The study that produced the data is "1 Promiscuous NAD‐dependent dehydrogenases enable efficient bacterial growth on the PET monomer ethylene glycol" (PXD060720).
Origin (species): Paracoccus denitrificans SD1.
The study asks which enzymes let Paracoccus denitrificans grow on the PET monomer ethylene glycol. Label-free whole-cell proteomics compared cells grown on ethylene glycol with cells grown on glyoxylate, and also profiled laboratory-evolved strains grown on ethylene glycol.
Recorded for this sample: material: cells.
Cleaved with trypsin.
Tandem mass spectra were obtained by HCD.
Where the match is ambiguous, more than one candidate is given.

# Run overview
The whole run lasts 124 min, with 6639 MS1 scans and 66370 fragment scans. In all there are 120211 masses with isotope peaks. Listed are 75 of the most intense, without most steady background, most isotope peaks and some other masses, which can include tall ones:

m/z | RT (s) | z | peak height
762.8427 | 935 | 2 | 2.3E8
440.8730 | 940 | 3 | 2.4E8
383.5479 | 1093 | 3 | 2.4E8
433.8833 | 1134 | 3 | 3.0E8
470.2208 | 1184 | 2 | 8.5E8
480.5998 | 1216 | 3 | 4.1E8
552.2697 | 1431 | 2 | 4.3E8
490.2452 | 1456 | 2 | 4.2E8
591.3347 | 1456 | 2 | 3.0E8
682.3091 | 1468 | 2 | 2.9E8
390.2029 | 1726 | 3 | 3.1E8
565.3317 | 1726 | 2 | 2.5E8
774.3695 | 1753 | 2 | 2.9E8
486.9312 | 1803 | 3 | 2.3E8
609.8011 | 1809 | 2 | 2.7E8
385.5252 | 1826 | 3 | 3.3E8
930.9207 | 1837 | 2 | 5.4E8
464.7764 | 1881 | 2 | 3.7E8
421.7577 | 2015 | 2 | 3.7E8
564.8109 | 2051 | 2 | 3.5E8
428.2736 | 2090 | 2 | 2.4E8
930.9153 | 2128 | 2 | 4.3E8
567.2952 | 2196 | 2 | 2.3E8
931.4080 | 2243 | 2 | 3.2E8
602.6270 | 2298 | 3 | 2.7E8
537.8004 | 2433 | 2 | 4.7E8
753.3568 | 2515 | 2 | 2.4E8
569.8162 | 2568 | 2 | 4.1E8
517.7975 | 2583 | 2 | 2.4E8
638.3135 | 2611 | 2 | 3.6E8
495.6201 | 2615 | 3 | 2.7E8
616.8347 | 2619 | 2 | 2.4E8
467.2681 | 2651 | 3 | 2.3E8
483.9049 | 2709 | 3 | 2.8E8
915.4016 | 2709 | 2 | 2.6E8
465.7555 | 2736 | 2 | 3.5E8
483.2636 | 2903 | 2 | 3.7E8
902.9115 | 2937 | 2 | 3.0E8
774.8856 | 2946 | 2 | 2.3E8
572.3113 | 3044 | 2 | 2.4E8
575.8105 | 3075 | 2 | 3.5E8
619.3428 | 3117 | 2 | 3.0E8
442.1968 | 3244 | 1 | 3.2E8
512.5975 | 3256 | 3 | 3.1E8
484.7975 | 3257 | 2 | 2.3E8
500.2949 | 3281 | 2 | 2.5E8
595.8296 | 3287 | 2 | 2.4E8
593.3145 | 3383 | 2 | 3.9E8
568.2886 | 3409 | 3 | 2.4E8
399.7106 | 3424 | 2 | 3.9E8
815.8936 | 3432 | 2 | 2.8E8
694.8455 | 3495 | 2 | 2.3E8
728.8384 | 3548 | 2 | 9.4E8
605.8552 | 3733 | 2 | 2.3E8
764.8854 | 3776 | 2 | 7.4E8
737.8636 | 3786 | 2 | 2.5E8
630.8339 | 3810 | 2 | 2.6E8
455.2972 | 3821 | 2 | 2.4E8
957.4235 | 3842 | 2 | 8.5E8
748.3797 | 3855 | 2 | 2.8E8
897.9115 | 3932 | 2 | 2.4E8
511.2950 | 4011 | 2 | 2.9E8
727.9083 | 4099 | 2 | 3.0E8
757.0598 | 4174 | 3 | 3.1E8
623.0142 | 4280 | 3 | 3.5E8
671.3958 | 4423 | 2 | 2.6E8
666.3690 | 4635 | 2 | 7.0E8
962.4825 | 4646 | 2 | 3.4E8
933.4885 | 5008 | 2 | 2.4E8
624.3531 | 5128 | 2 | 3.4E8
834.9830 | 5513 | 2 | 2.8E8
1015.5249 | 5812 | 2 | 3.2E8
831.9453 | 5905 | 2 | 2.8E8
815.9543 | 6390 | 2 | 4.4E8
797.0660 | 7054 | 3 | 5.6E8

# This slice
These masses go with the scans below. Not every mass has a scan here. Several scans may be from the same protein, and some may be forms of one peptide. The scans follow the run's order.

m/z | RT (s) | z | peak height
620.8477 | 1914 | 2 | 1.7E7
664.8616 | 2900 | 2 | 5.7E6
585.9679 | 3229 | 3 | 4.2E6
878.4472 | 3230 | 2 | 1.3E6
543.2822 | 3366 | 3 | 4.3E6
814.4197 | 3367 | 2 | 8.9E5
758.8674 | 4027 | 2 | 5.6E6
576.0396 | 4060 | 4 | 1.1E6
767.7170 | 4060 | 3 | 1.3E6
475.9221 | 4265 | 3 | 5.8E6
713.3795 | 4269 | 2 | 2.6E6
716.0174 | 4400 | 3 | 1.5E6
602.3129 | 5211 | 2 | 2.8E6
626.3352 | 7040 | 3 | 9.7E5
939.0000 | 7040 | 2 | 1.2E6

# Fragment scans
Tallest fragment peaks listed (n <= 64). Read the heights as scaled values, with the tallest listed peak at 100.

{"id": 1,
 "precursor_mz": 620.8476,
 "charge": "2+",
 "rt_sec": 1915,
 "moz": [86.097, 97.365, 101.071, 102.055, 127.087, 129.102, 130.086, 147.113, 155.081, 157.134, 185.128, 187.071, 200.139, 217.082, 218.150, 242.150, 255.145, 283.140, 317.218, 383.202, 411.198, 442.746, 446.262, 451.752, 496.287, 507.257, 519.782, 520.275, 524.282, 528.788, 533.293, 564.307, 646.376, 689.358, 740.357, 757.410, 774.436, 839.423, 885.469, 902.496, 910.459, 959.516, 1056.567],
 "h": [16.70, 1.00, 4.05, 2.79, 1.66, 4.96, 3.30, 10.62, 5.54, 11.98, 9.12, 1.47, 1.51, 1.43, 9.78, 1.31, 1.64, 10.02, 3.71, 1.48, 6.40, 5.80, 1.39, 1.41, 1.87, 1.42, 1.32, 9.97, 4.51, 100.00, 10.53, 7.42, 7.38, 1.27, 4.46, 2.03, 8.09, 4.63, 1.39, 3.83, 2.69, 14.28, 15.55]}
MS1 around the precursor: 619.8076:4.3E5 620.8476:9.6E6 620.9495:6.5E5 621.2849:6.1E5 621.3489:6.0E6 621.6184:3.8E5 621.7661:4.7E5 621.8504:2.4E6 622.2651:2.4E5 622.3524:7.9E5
Likeliest peptide: IAPGQQISEVAK, probability 0.99
Source protein: AIPR protein (Pden_2090, A1B3T8)
Ion assignments: 528.788 (y10²⁺); 86.097 (immonium L/I); 1056.567 (y10); 959.516 (y9); 157.134 (a2); 147.113 (y1); 533.293 (y5); 283.140 (internal PGQ); 520.275 (y10-NH3²⁺); 218.150 (y2); 185.128 (b2); 774.436 (y7); 564.307 (y11²⁺); 646.376 (y6); 411.198 (internal PGQQ); 442.746 (y8-H2O²⁺); 155.081 (internal PG); 129.102 (y1-H2O); 524.282 (internal PGQQI); 101.071 (immonium Q); 902.496 (y8); 317.218 (y3); 130.086 (y1-NH3); 102.055 (immonium E); 757.410 (y7-NH3); 127.087 (internal PG-CO); 200.139 (y2-H2O); 217.082 (internal SE); 451.752 (y8²⁺); 446.262 (y4); 885.469 (y8-NH3); 519.782 (y10-H2O²⁺); 242.150 (internal QI)

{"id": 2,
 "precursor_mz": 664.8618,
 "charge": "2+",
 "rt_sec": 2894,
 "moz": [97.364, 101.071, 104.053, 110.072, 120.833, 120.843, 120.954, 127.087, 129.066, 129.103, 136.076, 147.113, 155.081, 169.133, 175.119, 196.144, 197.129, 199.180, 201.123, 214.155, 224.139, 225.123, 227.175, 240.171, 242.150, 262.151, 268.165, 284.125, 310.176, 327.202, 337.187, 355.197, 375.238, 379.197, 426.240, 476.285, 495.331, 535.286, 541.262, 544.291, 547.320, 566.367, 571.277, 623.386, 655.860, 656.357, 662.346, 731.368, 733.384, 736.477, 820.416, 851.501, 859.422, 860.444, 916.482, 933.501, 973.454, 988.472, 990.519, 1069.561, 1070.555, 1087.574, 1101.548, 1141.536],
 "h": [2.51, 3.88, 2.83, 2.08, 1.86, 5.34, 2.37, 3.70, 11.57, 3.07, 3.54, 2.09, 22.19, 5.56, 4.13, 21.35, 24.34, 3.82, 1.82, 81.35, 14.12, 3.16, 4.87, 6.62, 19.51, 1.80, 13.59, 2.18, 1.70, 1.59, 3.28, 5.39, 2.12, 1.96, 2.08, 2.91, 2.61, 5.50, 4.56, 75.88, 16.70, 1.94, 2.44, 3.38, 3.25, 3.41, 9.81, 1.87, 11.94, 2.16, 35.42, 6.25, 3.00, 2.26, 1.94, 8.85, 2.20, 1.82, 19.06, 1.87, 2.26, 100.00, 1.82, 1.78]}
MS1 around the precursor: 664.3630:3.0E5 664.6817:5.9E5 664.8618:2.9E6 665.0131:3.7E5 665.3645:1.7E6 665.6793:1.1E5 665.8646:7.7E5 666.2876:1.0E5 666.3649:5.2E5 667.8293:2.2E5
Likeliest peptide: QIPGLSADATISR, probability 0.99
Source protein: SH3-like domain-containing protein (Pden_1942, A1B3E1)
Ion assignments: 1087.574 (y11); 214.155 (a2); 544.291 (y11²⁺); 820.416 (y8); 155.081 (internal PG); 242.150 (b2); 990.519 (y10); 547.320 (y5); 224.139 (b2-H2O); 268.165 (internal IPG); 733.384 (y7); 662.346 (y6); 933.501 (y9); 535.286 (y11-H2O²⁺); 355.197 (internal PGLS); 541.262 (internal PGLSAD); 175.119 (y1); 101.071 (a1); 127.087 (internal PG-CO); 656.357 (precursor-H2O²⁺ iso1); 655.860 (precursor-H2O²⁺); 225.123 (b2-NH3); 476.285 (y4); 1070.555 (y11-NH3); 375.238 (y3); 379.197 (b4-NH3); 916.482 (y9-NH3); 1069.561 (y11-H2O); 201.123 (internal LS); 262.151 (y2)

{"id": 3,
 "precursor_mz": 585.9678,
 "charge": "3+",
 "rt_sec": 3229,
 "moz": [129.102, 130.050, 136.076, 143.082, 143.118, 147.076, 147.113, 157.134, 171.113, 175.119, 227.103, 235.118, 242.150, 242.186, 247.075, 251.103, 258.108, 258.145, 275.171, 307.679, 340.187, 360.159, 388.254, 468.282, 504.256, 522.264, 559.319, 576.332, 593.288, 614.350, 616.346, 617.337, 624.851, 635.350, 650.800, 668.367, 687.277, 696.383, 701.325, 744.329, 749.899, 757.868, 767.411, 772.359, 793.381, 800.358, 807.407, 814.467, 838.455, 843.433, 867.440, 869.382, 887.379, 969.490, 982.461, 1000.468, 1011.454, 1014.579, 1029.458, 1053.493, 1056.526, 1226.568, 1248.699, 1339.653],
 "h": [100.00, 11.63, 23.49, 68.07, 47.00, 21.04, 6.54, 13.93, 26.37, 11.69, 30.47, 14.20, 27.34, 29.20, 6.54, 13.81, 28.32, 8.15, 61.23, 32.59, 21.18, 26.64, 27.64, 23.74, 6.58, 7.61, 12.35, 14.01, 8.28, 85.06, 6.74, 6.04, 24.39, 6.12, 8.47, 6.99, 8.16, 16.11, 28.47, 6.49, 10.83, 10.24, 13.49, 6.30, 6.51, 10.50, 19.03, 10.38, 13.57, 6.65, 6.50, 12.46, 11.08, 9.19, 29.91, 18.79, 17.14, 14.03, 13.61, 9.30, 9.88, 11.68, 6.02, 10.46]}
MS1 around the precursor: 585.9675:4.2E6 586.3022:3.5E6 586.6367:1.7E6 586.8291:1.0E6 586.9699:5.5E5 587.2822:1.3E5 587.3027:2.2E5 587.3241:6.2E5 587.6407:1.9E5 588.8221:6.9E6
Likeliest peptide: AADYSPHSLSIPEIKQ, probability 0.99
Source protein: AIPR protein (Pden_2090, A1B3T8)
Ion assignments: 614.350 (y5); 143.082 (b2); 275.171 (y2); 307.679 (y5²⁺); 227.103 (internal PE); 242.186 (internal IK); 258.108 (b3); 388.254 (y3); 624.851 (y11²⁺); 468.282 (internal PEIK); 136.076 (immonium Y); 340.187 (internal IPE); 147.076 (y1); 807.407 (y14²⁺); 1011.454 (b10-H2O); 235.118 (internal PH); 1014.579 (y9); 251.103 (internal YS); 1029.458 (b10); 130.050 (y1-NH3); 749.899 (y13²⁺); 814.467 (y7); 258.145 (y2-NH3); 522.264 (internal PHSLS); 668.367 (y12²⁺); 635.350 (internal PHSLSI); 1248.699 (y11)

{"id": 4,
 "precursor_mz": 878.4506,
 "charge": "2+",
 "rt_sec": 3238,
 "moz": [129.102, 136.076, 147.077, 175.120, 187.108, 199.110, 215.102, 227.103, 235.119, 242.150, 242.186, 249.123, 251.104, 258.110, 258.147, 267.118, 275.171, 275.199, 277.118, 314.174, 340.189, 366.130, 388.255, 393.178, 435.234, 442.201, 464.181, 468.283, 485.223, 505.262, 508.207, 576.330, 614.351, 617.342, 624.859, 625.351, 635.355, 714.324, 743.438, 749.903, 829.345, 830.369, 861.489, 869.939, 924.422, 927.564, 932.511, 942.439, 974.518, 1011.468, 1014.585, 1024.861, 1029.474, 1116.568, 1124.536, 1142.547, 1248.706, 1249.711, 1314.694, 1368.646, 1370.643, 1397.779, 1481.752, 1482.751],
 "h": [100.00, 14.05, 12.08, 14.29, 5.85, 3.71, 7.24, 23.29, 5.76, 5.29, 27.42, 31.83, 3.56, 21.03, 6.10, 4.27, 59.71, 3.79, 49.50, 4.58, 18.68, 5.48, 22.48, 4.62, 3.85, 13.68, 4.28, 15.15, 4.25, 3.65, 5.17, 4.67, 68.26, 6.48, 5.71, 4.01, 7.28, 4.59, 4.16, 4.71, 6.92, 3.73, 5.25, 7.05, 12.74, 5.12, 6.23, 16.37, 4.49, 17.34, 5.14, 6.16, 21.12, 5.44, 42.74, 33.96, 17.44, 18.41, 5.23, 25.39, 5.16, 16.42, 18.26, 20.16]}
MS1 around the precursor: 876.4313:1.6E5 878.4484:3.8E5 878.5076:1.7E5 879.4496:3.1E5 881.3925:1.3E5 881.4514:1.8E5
The same neutral mass as scan 3, in a different charge state and at about the same time. Shared peaks include that scan's y1, y2, y3, y5, y9, y11, y11²⁺ and y13²⁺.
Likeliest peptide: AADYSPHSLSIPEIKQ, probability 0.99
Source protein: AIPR protein (Pden_2090, A1B3T8)
Ion assignments: 614.351 (y5); 275.171 (y2); 1124.536 (b11-H2O); 1142.547 (b11); 242.186 (internal IK); 1368.646 (b13); 227.103 (internal PE); 388.255 (y3); 1029.474 (b10); 258.110 (b3); 1482.751 (b14 iso1); 340.189 (internal IPE); 1249.711 (y11 iso1); 1481.752 (b14); 1248.706 (y11); 1011.468 (b10-H2O); 942.439 (b9); 468.283 (internal PEIK); 136.076 (immonium Y); 924.422 (b9-H2O); 147.077 (y1); 635.355 (internal PHSLSI); 869.939 (precursor-NH3²⁺); 829.345 (b8); 258.147 (y2-NH3); 235.119 (internal PH); 624.859 (y11²⁺); 366.130 (internal DYS); 508.207 (b5); 1014.585 (y9); 927.564 (y8); 749.903 (y13²⁺); 576.330 (y10²⁺); 435.234 (internal PHSL); 199.110 (internal PE-CO); 251.104 (internal YS)

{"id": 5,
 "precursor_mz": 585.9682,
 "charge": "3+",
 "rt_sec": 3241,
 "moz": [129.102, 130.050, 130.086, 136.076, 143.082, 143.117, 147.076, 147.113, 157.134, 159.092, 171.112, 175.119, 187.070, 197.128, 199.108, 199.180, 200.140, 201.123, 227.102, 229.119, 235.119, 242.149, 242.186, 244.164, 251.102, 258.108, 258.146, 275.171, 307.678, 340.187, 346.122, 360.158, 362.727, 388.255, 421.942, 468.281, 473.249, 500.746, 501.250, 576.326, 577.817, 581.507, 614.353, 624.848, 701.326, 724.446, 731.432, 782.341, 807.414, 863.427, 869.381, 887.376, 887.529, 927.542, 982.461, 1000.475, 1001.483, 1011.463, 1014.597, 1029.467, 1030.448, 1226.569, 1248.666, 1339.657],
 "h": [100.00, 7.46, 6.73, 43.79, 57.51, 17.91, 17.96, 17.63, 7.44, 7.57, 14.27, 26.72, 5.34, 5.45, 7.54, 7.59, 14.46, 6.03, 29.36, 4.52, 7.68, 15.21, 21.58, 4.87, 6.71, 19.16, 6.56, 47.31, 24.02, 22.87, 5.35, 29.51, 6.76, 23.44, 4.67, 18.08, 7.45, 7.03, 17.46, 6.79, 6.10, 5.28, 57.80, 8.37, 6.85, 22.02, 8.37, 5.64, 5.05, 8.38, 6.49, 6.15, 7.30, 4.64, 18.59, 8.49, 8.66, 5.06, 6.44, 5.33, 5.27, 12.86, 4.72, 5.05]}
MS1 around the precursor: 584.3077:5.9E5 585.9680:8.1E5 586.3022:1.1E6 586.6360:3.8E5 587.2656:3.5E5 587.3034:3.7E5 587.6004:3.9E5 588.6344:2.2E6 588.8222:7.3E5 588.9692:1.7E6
Same precursor as scan 3 and at about the same time. Recurring here: scan 3's y1, y2, y3, y5, y5²⁺, y9, y11²⁺ and y14²⁺.
Likeliest peptide: AADYSPHSLSIPEIKQ, probability 0.99
Source protein: AIPR protein (Pden_2090, A1B3T8)
Ion assignments: 614.353 (y5); 143.082 (b2); 275.171 (y2); 136.076 (immonium Y); 307.678 (y5²⁺); 388.255 (y3); 340.187 (internal IPE); 258.108 (b3); 468.281 (internal PEIK); 147.076 (y1); 624.848 (y11²⁺); 130.050 (y1-NH3); 576.326 (y10²⁺); 258.146 (y2-NH3); 1014.597 (y9); 1029.467 (b10); 1011.463 (b10-H2O); 807.414 (y14²⁺); 927.542 (y8)

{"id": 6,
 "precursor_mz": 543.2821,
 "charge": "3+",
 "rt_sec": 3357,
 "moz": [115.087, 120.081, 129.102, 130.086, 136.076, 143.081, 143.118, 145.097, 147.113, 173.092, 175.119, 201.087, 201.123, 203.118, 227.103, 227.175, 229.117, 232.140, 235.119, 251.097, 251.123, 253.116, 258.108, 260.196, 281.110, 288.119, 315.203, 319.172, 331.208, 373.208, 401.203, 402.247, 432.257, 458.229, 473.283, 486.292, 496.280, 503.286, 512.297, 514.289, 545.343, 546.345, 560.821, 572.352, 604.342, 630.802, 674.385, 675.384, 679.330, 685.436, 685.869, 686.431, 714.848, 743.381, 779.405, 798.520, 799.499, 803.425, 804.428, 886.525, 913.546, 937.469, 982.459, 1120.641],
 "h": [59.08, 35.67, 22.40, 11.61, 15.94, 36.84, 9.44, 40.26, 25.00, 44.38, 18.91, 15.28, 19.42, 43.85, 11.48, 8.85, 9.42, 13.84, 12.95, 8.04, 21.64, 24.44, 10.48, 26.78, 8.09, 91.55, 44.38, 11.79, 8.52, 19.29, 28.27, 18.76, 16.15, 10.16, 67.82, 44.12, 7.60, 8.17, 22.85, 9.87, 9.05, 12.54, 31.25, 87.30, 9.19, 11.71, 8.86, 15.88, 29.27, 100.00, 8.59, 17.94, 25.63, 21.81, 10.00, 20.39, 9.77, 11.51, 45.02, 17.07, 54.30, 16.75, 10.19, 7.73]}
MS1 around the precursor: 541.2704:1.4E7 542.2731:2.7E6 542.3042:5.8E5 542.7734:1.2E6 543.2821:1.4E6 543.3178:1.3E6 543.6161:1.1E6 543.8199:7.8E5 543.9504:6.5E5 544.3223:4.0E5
Relative to scan 3, the neutral mass is about 128.06 Da lighter. The peaks in common include scan 3's b2 and b3. Shifted by that mass: scan 3's y2 to 147.113 (y1 here), y3 to 260.196 (y2 here), y5 to 486.292 (y4 here), y9 to 886.525 (y8 here), y11 to 1120.641 (y10 here).
Likeliest peptide: AADYSPHSLSIPEIK, probability 0.99
Source protein: AIPR protein (Pden_2090, A1B3T8)
Ion assignments: 115.087 (a2); 486.292 (y4); 143.081 (b2); 560.821 (y10²⁺); 260.196 (y2); 147.113 (y1); 512.297 (y9²⁺); 129.102 (y1-H2O); 743.381 (y13²⁺); 886.525 (y8); 136.076 (immonium Y); 130.086 (y1-NH3); 258.108 (b3); 799.499 (y7); 604.342 (y11²⁺); 685.869 (y12²⁺); 503.286 (y9-H2O²⁺); 1120.641 (y10)

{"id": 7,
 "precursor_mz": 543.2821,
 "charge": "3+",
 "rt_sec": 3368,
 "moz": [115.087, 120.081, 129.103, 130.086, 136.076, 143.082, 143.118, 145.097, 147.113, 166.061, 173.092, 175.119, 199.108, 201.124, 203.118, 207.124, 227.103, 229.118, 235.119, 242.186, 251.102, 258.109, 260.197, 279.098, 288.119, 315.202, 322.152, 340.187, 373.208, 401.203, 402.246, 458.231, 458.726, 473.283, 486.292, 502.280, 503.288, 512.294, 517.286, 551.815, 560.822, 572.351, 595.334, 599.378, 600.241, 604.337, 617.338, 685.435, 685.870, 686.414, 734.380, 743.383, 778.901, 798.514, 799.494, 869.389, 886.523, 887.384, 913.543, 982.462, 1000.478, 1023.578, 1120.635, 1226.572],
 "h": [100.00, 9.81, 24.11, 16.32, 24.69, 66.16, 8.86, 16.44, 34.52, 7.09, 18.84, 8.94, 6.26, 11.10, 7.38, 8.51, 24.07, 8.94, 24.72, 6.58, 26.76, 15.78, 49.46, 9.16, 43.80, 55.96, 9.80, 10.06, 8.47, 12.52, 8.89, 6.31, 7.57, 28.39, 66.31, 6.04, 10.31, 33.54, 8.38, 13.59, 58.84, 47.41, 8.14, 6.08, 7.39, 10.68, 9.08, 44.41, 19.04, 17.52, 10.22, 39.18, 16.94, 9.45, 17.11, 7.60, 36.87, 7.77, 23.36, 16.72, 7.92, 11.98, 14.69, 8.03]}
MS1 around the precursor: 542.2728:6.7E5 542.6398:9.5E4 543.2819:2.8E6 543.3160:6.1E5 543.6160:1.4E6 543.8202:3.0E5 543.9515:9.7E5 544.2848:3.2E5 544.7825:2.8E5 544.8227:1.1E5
The same precursor as scan 6 and at about the same time. The peaks in common include that scan's y7, y8, y9²⁺, y10, y10²⁺, y11²⁺, y12²⁺ and y13²⁺.
Likeliest peptide: AADYSPHSLSIPEIK, probability 0.99
Source protein: AIPR protein (Pden_2090, A1B3T8)
Ion assignments: 115.087 (a2); 486.292 (y4); 143.082 (b2); 560.822 (y10²⁺); 260.197 (y2); 743.383 (y13²⁺); 886.523 (y8); 147.113 (y1); 512.294 (y9²⁺); 251.102 (internal YS); 235.119 (internal PH); 136.076 (immonium Y); 129.103 (y1-H2O); 227.103 (internal PE); 685.870 (y12²⁺); 686.414 (y6); 799.494 (y7); 778.901 (y14²⁺); 130.086 (y1-NH3); 258.109 (b3); 1120.635 (y10); 551.815 (y10-H2O²⁺); 1023.578 (y9); 201.124 (internal SL); 604.337 (y11²⁺); 503.288 (y9-H2O²⁺); 734.380 (y13-H2O²⁺); 340.187 (internal IPE); 322.152 (internal SPH); 279.098 (internal DY); 207.124 (internal PH-CO); 595.334 (y11-H2O²⁺); 242.186 (y2-H2O); 199.108 (internal PE-CO); 599.378 (y5)

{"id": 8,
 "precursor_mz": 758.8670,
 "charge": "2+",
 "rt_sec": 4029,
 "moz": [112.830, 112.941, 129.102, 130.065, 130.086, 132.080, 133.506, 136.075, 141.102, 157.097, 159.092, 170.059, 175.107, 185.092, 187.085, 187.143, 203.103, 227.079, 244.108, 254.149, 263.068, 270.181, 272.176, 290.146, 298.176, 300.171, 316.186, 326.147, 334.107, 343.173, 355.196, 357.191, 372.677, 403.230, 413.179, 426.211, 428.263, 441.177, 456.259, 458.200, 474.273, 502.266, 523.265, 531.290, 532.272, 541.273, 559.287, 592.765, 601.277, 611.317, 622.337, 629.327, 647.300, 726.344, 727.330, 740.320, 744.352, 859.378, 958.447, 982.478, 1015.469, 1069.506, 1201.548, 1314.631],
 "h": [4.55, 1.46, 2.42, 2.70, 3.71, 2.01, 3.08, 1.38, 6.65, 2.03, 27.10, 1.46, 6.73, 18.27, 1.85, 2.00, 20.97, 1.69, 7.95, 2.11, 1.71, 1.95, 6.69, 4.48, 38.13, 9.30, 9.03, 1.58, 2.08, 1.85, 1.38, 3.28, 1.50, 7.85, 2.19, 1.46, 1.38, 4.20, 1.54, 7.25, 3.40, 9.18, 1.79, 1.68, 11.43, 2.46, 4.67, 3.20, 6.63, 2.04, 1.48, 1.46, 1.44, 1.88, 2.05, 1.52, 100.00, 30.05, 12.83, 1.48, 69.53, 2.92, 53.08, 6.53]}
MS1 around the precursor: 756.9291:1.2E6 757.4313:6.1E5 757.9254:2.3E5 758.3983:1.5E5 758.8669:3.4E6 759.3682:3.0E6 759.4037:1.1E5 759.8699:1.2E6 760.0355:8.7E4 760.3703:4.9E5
Likeliest peptide: TTIWGVDPDEIRD, probability 0.99
Source protein: SH3-like domain-containing protein (Pden_1942, A1B3E1)
Ion assignments: 744.352 (y6); 1015.469 (y9); 1201.548 (y10); 298.176 (b3-H2O); 859.378 (y7); 159.092 (immonium W); 203.103 (b2); 185.092 (b2-H2O); 958.447 (y8); 532.272 (y4); 300.171 (internal IW); 502.266 (b4); 316.186 (b3); 244.108 (internal WG); 403.230 (y3); 458.200 (internal WGVD); 175.107 (a2); 272.176 (internal IW-CO); 601.277 (y10²⁺); 1314.631 (y11); 559.287 (b5); 290.146 (y2); 474.273 (a4); 357.191 (internal IWG); 592.765 (y10-NH3²⁺); 541.273 (b5-H2O); 129.102 (internal GV-CO); 727.330 (y6-NH3); 611.317 (internal PDEIR); 157.097 (internal GV); 726.344 (y6-H2O); 343.173 (internal WGV); 531.290 (a5); 456.259 (internal IWGV); 372.677 (y6²⁺); 647.300 (y5)

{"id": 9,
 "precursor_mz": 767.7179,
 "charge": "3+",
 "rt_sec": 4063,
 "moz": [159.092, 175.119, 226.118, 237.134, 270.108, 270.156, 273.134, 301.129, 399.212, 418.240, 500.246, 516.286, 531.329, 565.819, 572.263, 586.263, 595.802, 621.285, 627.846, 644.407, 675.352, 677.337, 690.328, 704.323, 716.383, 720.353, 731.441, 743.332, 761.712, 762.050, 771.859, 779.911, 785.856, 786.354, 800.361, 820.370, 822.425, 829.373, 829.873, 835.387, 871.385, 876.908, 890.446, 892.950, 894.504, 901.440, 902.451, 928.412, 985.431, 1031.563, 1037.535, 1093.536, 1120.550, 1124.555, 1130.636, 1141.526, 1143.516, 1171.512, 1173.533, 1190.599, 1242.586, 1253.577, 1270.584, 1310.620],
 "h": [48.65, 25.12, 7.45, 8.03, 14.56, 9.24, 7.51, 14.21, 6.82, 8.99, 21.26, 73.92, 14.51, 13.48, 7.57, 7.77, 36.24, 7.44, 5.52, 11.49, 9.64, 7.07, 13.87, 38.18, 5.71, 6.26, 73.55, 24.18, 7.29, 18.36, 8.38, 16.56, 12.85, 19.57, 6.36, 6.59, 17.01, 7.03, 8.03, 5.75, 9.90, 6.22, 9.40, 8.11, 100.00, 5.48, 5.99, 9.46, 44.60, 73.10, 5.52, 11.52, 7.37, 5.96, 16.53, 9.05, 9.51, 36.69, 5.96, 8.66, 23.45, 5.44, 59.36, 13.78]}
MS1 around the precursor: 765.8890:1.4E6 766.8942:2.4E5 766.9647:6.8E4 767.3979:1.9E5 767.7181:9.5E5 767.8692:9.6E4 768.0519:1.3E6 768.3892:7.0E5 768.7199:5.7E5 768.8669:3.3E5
Likeliest peptide: RVEDQDGAGGWVHYSLLSGVR, probability 0.99
Source protein: SH3-like domain-containing protein (Pden_1942, A1B3E1)
Ion assignments: 894.504 (y8); 516.286 (y9²⁺); 731.441 (y7); 1031.563 (y9); 1270.584 (b12); 159.092 (immonium W); 985.431 (b10); 704.323 (b13²⁺); 1171.512 (b11); 175.119 (y1); 743.332 (b6); 1242.586 (a12); 500.246 (b4); 786.354 (b14²⁺ iso1); 762.050 (precursor-NH3³⁺); 779.911 (y15²⁺); 1130.636 (y10); 531.329 (y5); 301.129 (internal HY); 565.819 (y10²⁺); 785.856 (b14²⁺); 644.407 (y6); 871.385 (b8); 1143.516 (a11); 928.412 (b9); 418.240 (y4); 892.950 (y17-NH3²⁺); 829.873 (b15²⁺ iso1); 237.134 (internal VH); 586.263 (b11²⁺); 273.134 (internal HY-CO); 761.712 (precursor-H2O³⁺); 829.373 (b15²⁺); 820.370 (b15-H2O²⁺); 800.361 (b7); 876.908 (b16-H2O²⁺)

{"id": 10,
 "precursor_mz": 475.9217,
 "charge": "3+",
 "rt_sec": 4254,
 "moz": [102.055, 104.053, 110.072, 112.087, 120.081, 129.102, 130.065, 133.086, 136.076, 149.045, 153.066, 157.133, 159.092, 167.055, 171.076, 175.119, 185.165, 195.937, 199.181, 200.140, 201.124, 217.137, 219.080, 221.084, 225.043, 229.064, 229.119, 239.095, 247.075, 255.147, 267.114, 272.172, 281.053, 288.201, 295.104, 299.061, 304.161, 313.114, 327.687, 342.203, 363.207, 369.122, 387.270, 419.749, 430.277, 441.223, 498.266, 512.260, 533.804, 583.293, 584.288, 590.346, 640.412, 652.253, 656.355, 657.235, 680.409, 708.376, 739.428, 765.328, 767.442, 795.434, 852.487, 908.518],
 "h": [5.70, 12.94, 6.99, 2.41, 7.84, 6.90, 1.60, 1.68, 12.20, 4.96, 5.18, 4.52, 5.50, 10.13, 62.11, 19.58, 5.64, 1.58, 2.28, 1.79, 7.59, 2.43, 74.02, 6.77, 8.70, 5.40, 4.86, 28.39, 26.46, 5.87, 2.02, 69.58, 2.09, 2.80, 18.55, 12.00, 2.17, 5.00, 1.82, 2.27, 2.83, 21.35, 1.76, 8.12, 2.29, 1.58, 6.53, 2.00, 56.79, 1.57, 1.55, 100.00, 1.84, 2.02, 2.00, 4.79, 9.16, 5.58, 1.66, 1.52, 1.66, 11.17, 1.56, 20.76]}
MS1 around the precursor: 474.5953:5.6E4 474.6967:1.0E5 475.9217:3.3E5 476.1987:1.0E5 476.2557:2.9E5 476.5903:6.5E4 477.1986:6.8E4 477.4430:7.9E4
Likeliest peptide: DMLDLLARPEPR, probability 0.99
Source protein: SH3-like domain-containing protein (Pden_1942, A1B3E1)
Ion assignments: 590.346 (y10²⁺); 219.080 (a2); 272.172 (y2); 533.804 (y9²⁺); 247.075 (b2); 175.119 (y1); 104.053 (immonium M); 419.749 (y7²⁺); 201.124 (internal LD-CO); 498.266 (y4); 255.147 (y2-NH3); 102.055 (immonium E); 708.376 (y6-NH3); 229.064 (b2-H2O); 229.119 (internal LD); 363.207 (y6²⁺); 112.087 (immonium R-NH3); 342.203 (internal LDL); 327.687 (y5²⁺)

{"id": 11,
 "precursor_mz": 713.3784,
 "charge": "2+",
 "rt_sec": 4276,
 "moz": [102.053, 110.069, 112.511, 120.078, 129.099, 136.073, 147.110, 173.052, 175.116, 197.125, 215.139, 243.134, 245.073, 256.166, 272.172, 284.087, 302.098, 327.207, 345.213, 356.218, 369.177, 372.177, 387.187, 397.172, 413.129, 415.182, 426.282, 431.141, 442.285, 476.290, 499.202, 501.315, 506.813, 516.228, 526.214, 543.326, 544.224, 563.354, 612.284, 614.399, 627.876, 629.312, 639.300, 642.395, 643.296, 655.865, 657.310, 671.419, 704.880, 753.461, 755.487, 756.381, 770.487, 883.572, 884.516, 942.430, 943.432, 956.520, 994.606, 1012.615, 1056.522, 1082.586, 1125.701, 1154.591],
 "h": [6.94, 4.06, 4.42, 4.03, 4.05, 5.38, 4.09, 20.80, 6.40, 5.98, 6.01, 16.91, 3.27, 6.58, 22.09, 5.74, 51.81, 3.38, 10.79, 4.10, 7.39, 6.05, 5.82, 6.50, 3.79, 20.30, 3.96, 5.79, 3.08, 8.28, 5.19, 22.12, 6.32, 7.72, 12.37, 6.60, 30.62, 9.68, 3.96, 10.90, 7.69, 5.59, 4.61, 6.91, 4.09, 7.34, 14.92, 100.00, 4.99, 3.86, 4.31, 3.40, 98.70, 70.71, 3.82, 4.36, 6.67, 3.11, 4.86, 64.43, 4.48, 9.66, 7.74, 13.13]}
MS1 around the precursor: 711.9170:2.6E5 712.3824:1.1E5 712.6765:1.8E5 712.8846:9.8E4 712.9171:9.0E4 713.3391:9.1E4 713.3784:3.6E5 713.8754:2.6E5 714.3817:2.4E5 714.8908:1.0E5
Likeliest peptide: DMLDLLARPEPR, probability 0.90
Source protein: SH3-like domain-containing protein (Pden_1942, A1B3E1)
Ion assignments: 272.172 (y2); 1154.591 (b10); 476.290 (y8²⁺); 655.865 (y11²⁺)

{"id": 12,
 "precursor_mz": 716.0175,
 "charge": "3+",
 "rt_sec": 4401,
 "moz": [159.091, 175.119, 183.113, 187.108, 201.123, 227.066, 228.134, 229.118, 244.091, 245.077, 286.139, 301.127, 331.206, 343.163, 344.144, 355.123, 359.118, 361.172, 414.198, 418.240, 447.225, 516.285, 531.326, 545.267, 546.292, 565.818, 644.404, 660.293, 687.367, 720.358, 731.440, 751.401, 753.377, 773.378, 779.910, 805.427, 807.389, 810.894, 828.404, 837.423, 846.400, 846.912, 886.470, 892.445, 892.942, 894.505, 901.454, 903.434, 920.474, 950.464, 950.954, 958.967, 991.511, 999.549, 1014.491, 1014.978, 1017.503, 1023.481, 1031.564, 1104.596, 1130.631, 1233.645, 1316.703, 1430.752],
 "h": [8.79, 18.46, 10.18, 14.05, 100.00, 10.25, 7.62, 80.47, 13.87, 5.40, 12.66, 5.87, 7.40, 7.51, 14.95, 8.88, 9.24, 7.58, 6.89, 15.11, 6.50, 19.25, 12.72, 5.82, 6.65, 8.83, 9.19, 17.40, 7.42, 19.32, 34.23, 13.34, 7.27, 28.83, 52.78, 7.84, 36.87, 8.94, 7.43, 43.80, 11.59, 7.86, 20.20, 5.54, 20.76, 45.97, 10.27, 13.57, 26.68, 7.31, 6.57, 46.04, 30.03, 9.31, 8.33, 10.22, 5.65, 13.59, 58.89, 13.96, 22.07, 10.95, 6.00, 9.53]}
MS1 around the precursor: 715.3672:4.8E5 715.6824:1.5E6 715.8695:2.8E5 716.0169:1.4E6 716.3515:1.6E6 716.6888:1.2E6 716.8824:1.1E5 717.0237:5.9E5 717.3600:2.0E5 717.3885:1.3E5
Likeliest peptide: VEDQDGAGGWVHYSLLSGVR with an M+1 precursor, probability 0.99
Source protein: SH3-like domain-containing protein (Pden_1942, A1B3E1)
Ion assignments: 201.123 (a2); 229.118 (b2); 1031.564 (y9); 779.910 (y15²⁺); 958.967 (y18²⁺); 894.505 (y8); 837.423 (y16²⁺); 731.440 (y7); 1130.631 (y10); 892.942 (y17-NH3²⁺); 516.285 (y9²⁺); 175.119 (y1); 418.240 (y4); 344.144 (b3); 244.091 (internal DQ); 1023.481 (y19²⁺); 751.401 (y14²⁺); 531.326 (y5); 901.454 (y17²⁺); 227.066 (internal ED-H2O); 1014.978 (y19-NH3²⁺); 1430.752 (y13); 359.118 (internal DQD); 644.404 (y6); 565.818 (y10²⁺); 159.091 (immonium W); 1014.491 (y19-H2O²⁺); 687.367 (y12²⁺); 331.206 (y3); 1316.703 (y11); 301.127 (internal HY); 892.445 (y17-H2O²⁺); 245.077 (internal ED)

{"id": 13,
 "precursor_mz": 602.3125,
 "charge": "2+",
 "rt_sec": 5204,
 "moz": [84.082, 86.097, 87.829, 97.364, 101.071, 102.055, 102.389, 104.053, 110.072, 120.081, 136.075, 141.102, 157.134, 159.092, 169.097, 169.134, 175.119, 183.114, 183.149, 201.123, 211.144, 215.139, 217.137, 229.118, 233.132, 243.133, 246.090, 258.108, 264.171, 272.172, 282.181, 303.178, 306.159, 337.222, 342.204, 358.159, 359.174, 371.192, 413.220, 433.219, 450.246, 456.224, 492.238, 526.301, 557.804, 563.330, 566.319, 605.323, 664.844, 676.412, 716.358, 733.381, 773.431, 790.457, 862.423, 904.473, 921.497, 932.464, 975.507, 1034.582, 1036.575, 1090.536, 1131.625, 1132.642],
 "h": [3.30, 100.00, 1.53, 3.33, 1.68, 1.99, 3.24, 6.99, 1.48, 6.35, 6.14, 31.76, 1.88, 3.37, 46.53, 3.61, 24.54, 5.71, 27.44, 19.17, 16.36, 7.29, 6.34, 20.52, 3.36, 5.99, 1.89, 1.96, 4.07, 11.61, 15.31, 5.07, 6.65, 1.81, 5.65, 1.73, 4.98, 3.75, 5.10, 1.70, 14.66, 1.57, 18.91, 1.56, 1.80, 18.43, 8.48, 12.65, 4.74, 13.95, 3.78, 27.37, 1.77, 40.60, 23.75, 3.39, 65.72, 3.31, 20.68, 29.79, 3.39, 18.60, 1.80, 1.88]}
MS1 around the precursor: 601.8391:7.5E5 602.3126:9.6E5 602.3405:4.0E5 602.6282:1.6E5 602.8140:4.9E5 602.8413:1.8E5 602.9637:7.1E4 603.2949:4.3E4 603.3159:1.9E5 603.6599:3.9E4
Likeliest peptide: LDLEQIWMR, probability 0.99
Source protein: AIPR protein (Pden_2090, A1B3T8)
Ion assignments: 86.097 (immonium L/I); 733.381 (y5); 175.119 (y1); 862.423 (y6); 975.507 (y7); 229.118 (b2); 201.123 (a2); 492.238 (y3); 1090.536 (y8); 605.323 (y4); 215.139 (internal LE-CO); 104.053 (immonium M); 306.159 (y2); 243.133 (internal LE); 342.204 (b3); 716.358 (y5-NH3); 371.192 (internal LEQ); 159.092 (immonium W); 102.055 (immonium E); 258.108 (internal EQ); 358.159 (internal DLE); 101.071 (immonium Q)
Another precursor seems to contribute: APIMNLLFQR [z=2] - 169.097 (b2); 282.181 (b3); 303.178 (y2); 413.220 (b4); 450.246 (y3); 563.330 (y4); 676.412 (y5); 790.457 (y6); 921.497 (y7); 1034.582 (y8)

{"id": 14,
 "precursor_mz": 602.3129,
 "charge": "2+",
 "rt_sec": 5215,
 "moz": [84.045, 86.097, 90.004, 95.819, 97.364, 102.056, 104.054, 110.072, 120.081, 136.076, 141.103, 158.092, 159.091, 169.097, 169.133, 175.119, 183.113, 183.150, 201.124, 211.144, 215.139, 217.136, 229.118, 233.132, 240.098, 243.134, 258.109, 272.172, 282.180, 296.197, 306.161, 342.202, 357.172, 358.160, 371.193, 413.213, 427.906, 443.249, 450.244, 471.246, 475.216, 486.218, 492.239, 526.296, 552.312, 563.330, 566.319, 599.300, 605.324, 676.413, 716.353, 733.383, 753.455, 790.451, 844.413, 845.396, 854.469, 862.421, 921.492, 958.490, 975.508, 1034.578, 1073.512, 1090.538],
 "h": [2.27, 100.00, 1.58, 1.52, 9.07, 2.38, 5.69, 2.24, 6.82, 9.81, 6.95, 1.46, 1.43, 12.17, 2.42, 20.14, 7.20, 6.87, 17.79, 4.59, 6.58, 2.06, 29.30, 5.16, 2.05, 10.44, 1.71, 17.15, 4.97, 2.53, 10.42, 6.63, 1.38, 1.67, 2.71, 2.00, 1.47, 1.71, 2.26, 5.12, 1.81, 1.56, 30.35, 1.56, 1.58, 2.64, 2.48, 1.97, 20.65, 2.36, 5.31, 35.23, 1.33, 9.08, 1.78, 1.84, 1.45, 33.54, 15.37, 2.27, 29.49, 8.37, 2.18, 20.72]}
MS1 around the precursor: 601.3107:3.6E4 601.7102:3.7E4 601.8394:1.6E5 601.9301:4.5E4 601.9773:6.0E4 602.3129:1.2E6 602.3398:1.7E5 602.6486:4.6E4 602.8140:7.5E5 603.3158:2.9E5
The same precursor as scan 13 and at about the same time. The peaks in common include that scan's y1, y2, y3, y4, y5, y6, y7 and y8.
Likeliest peptide: LDLEQIWMR, probability 0.99
Source protein: AIPR protein (Pden_2090, A1B3T8)
Ion assignments: 86.097 (immonium L/I); 733.383 (y5); 862.421 (y6); 492.239 (y3); 975.508 (y7); 229.118 (b2); 1090.538 (y8); 605.324 (y4); 175.119 (y1); 201.124 (a2); 243.134 (internal LE); 306.161 (y2); 342.202 (b3); 215.139 (internal LE-CO); 104.054 (immonium M); 716.353 (y5-NH3); 471.246 (b4); 371.193 (internal LEQ); 102.056 (immonium E); 958.490 (y7-NH3); 84.045 (immonium E-H2O); 1073.512 (y8-NH3); 240.098 (internal EQ-H2O); 599.300 (b5); 845.396 (y6-NH3); 475.216 (y3-NH3); 844.413 (y6-H2O); 258.109 (internal EQ); 443.249 (a4); 358.160 (internal DLE); 486.218 (internal DLEQ); 158.092 (y1-NH3); 159.091 (immonium W)
Another precursor seems to contribute: APIMNLLFQR [z=2] - 169.097 (b2); 282.180 (b3); 450.244 (y3); 563.330 (y4); 676.413 (y5); 921.492 (y7); 1034.578 (y8)

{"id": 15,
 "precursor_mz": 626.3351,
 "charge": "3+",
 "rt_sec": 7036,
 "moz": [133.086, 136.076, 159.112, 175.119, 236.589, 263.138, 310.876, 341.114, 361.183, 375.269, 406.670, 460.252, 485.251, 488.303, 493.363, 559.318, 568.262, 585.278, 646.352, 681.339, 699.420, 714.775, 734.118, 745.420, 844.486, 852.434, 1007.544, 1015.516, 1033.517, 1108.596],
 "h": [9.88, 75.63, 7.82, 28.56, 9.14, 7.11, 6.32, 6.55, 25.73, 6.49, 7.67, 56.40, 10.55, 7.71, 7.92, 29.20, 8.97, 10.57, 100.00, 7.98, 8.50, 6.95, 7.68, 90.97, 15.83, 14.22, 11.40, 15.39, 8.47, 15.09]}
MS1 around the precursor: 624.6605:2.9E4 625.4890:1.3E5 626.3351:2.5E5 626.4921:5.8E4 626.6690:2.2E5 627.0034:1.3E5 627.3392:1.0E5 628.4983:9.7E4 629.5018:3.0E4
Likeliest peptide: QGWVNIATYVVSVVADR, probability 0.99
Source protein: AIPR protein (Pden_2090, A1B3T8)
Ion assignments: 646.352 (y6); 745.420 (y7); 136.076 (immonium Y); 460.252 (y4); 559.318 (y5); 175.119 (y1); 361.183 (y3); 844.486 (y8); 1108.596 (y10); 852.434 (b8-H2O); 1007.544 (y9); 585.278 (b5); 1033.517 (b9); 681.339 (b6-NH3); 263.138 (internal YV)

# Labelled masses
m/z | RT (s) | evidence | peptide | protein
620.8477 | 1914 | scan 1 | IAPGQQISEVAK | AIPR protein (A1B3T8)
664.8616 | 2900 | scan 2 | QIPGLSADATISR | SH3-like domain-containing protein (A1B3E1)
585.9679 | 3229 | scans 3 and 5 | AADYSPHSLSIPEIKQ | AIPR protein (A1B3T8)
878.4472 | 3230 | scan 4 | AADYSPHSLSIPEIKQ | AIPR protein (A1B3T8)
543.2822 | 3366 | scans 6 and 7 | AADYSPHSLSIPEIK | AIPR protein (A1B3T8)
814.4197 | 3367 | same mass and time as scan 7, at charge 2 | AADYSPHSLSIPEIK | AIPR protein (A1B3T8)
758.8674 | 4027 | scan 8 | TTIWGVDPDEIRD | SH3-like domain-containing protein (A1B3E1)
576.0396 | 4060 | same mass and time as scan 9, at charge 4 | RVEDQDGAGGWVHYSLLSGVR | SH3-like domain-containing protein (A1B3E1)
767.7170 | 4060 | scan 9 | RVEDQDGAGGWVHYSLLSGVR | SH3-like domain-containing protein (A1B3E1)
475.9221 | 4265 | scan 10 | DMLDLLARPEPR | SH3-like domain-containing protein (A1B3E1)
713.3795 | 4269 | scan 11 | DMLDLLARPEPR | SH3-like domain-containing protein (A1B3E1)
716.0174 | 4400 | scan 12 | VEDQDGAGGWVHYSLLSGVR with an M+1 precursor | SH3-like domain-containing protein (A1B3E1)
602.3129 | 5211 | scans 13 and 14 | LDLEQIWMR | AIPR protein (A1B3T8)
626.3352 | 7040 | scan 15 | QGWVNIATYVVSVVADR | AIPR protein (A1B3T8)
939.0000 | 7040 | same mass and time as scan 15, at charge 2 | QGWVNIATYVVSVVADR | AIPR protein (A1B3T8)

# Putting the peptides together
- Scans 1, 3, 4, 5, 6, 7, 13, 14 and 15: 5 peptides of AIPR protein (Pden_2090, A1B3T8). These scans cover residues 510-526, 531-539, 564-575 and 585-600 of its 600 residues.
- Scans 2, 8, 9, 10, 11 and 12: 5 peptides of SH3-like domain-containing protein (Pden_1942, A1B3E1). These scans cover residues 38-50, 113-133, 140-151 and 188-200 of its 200 residues.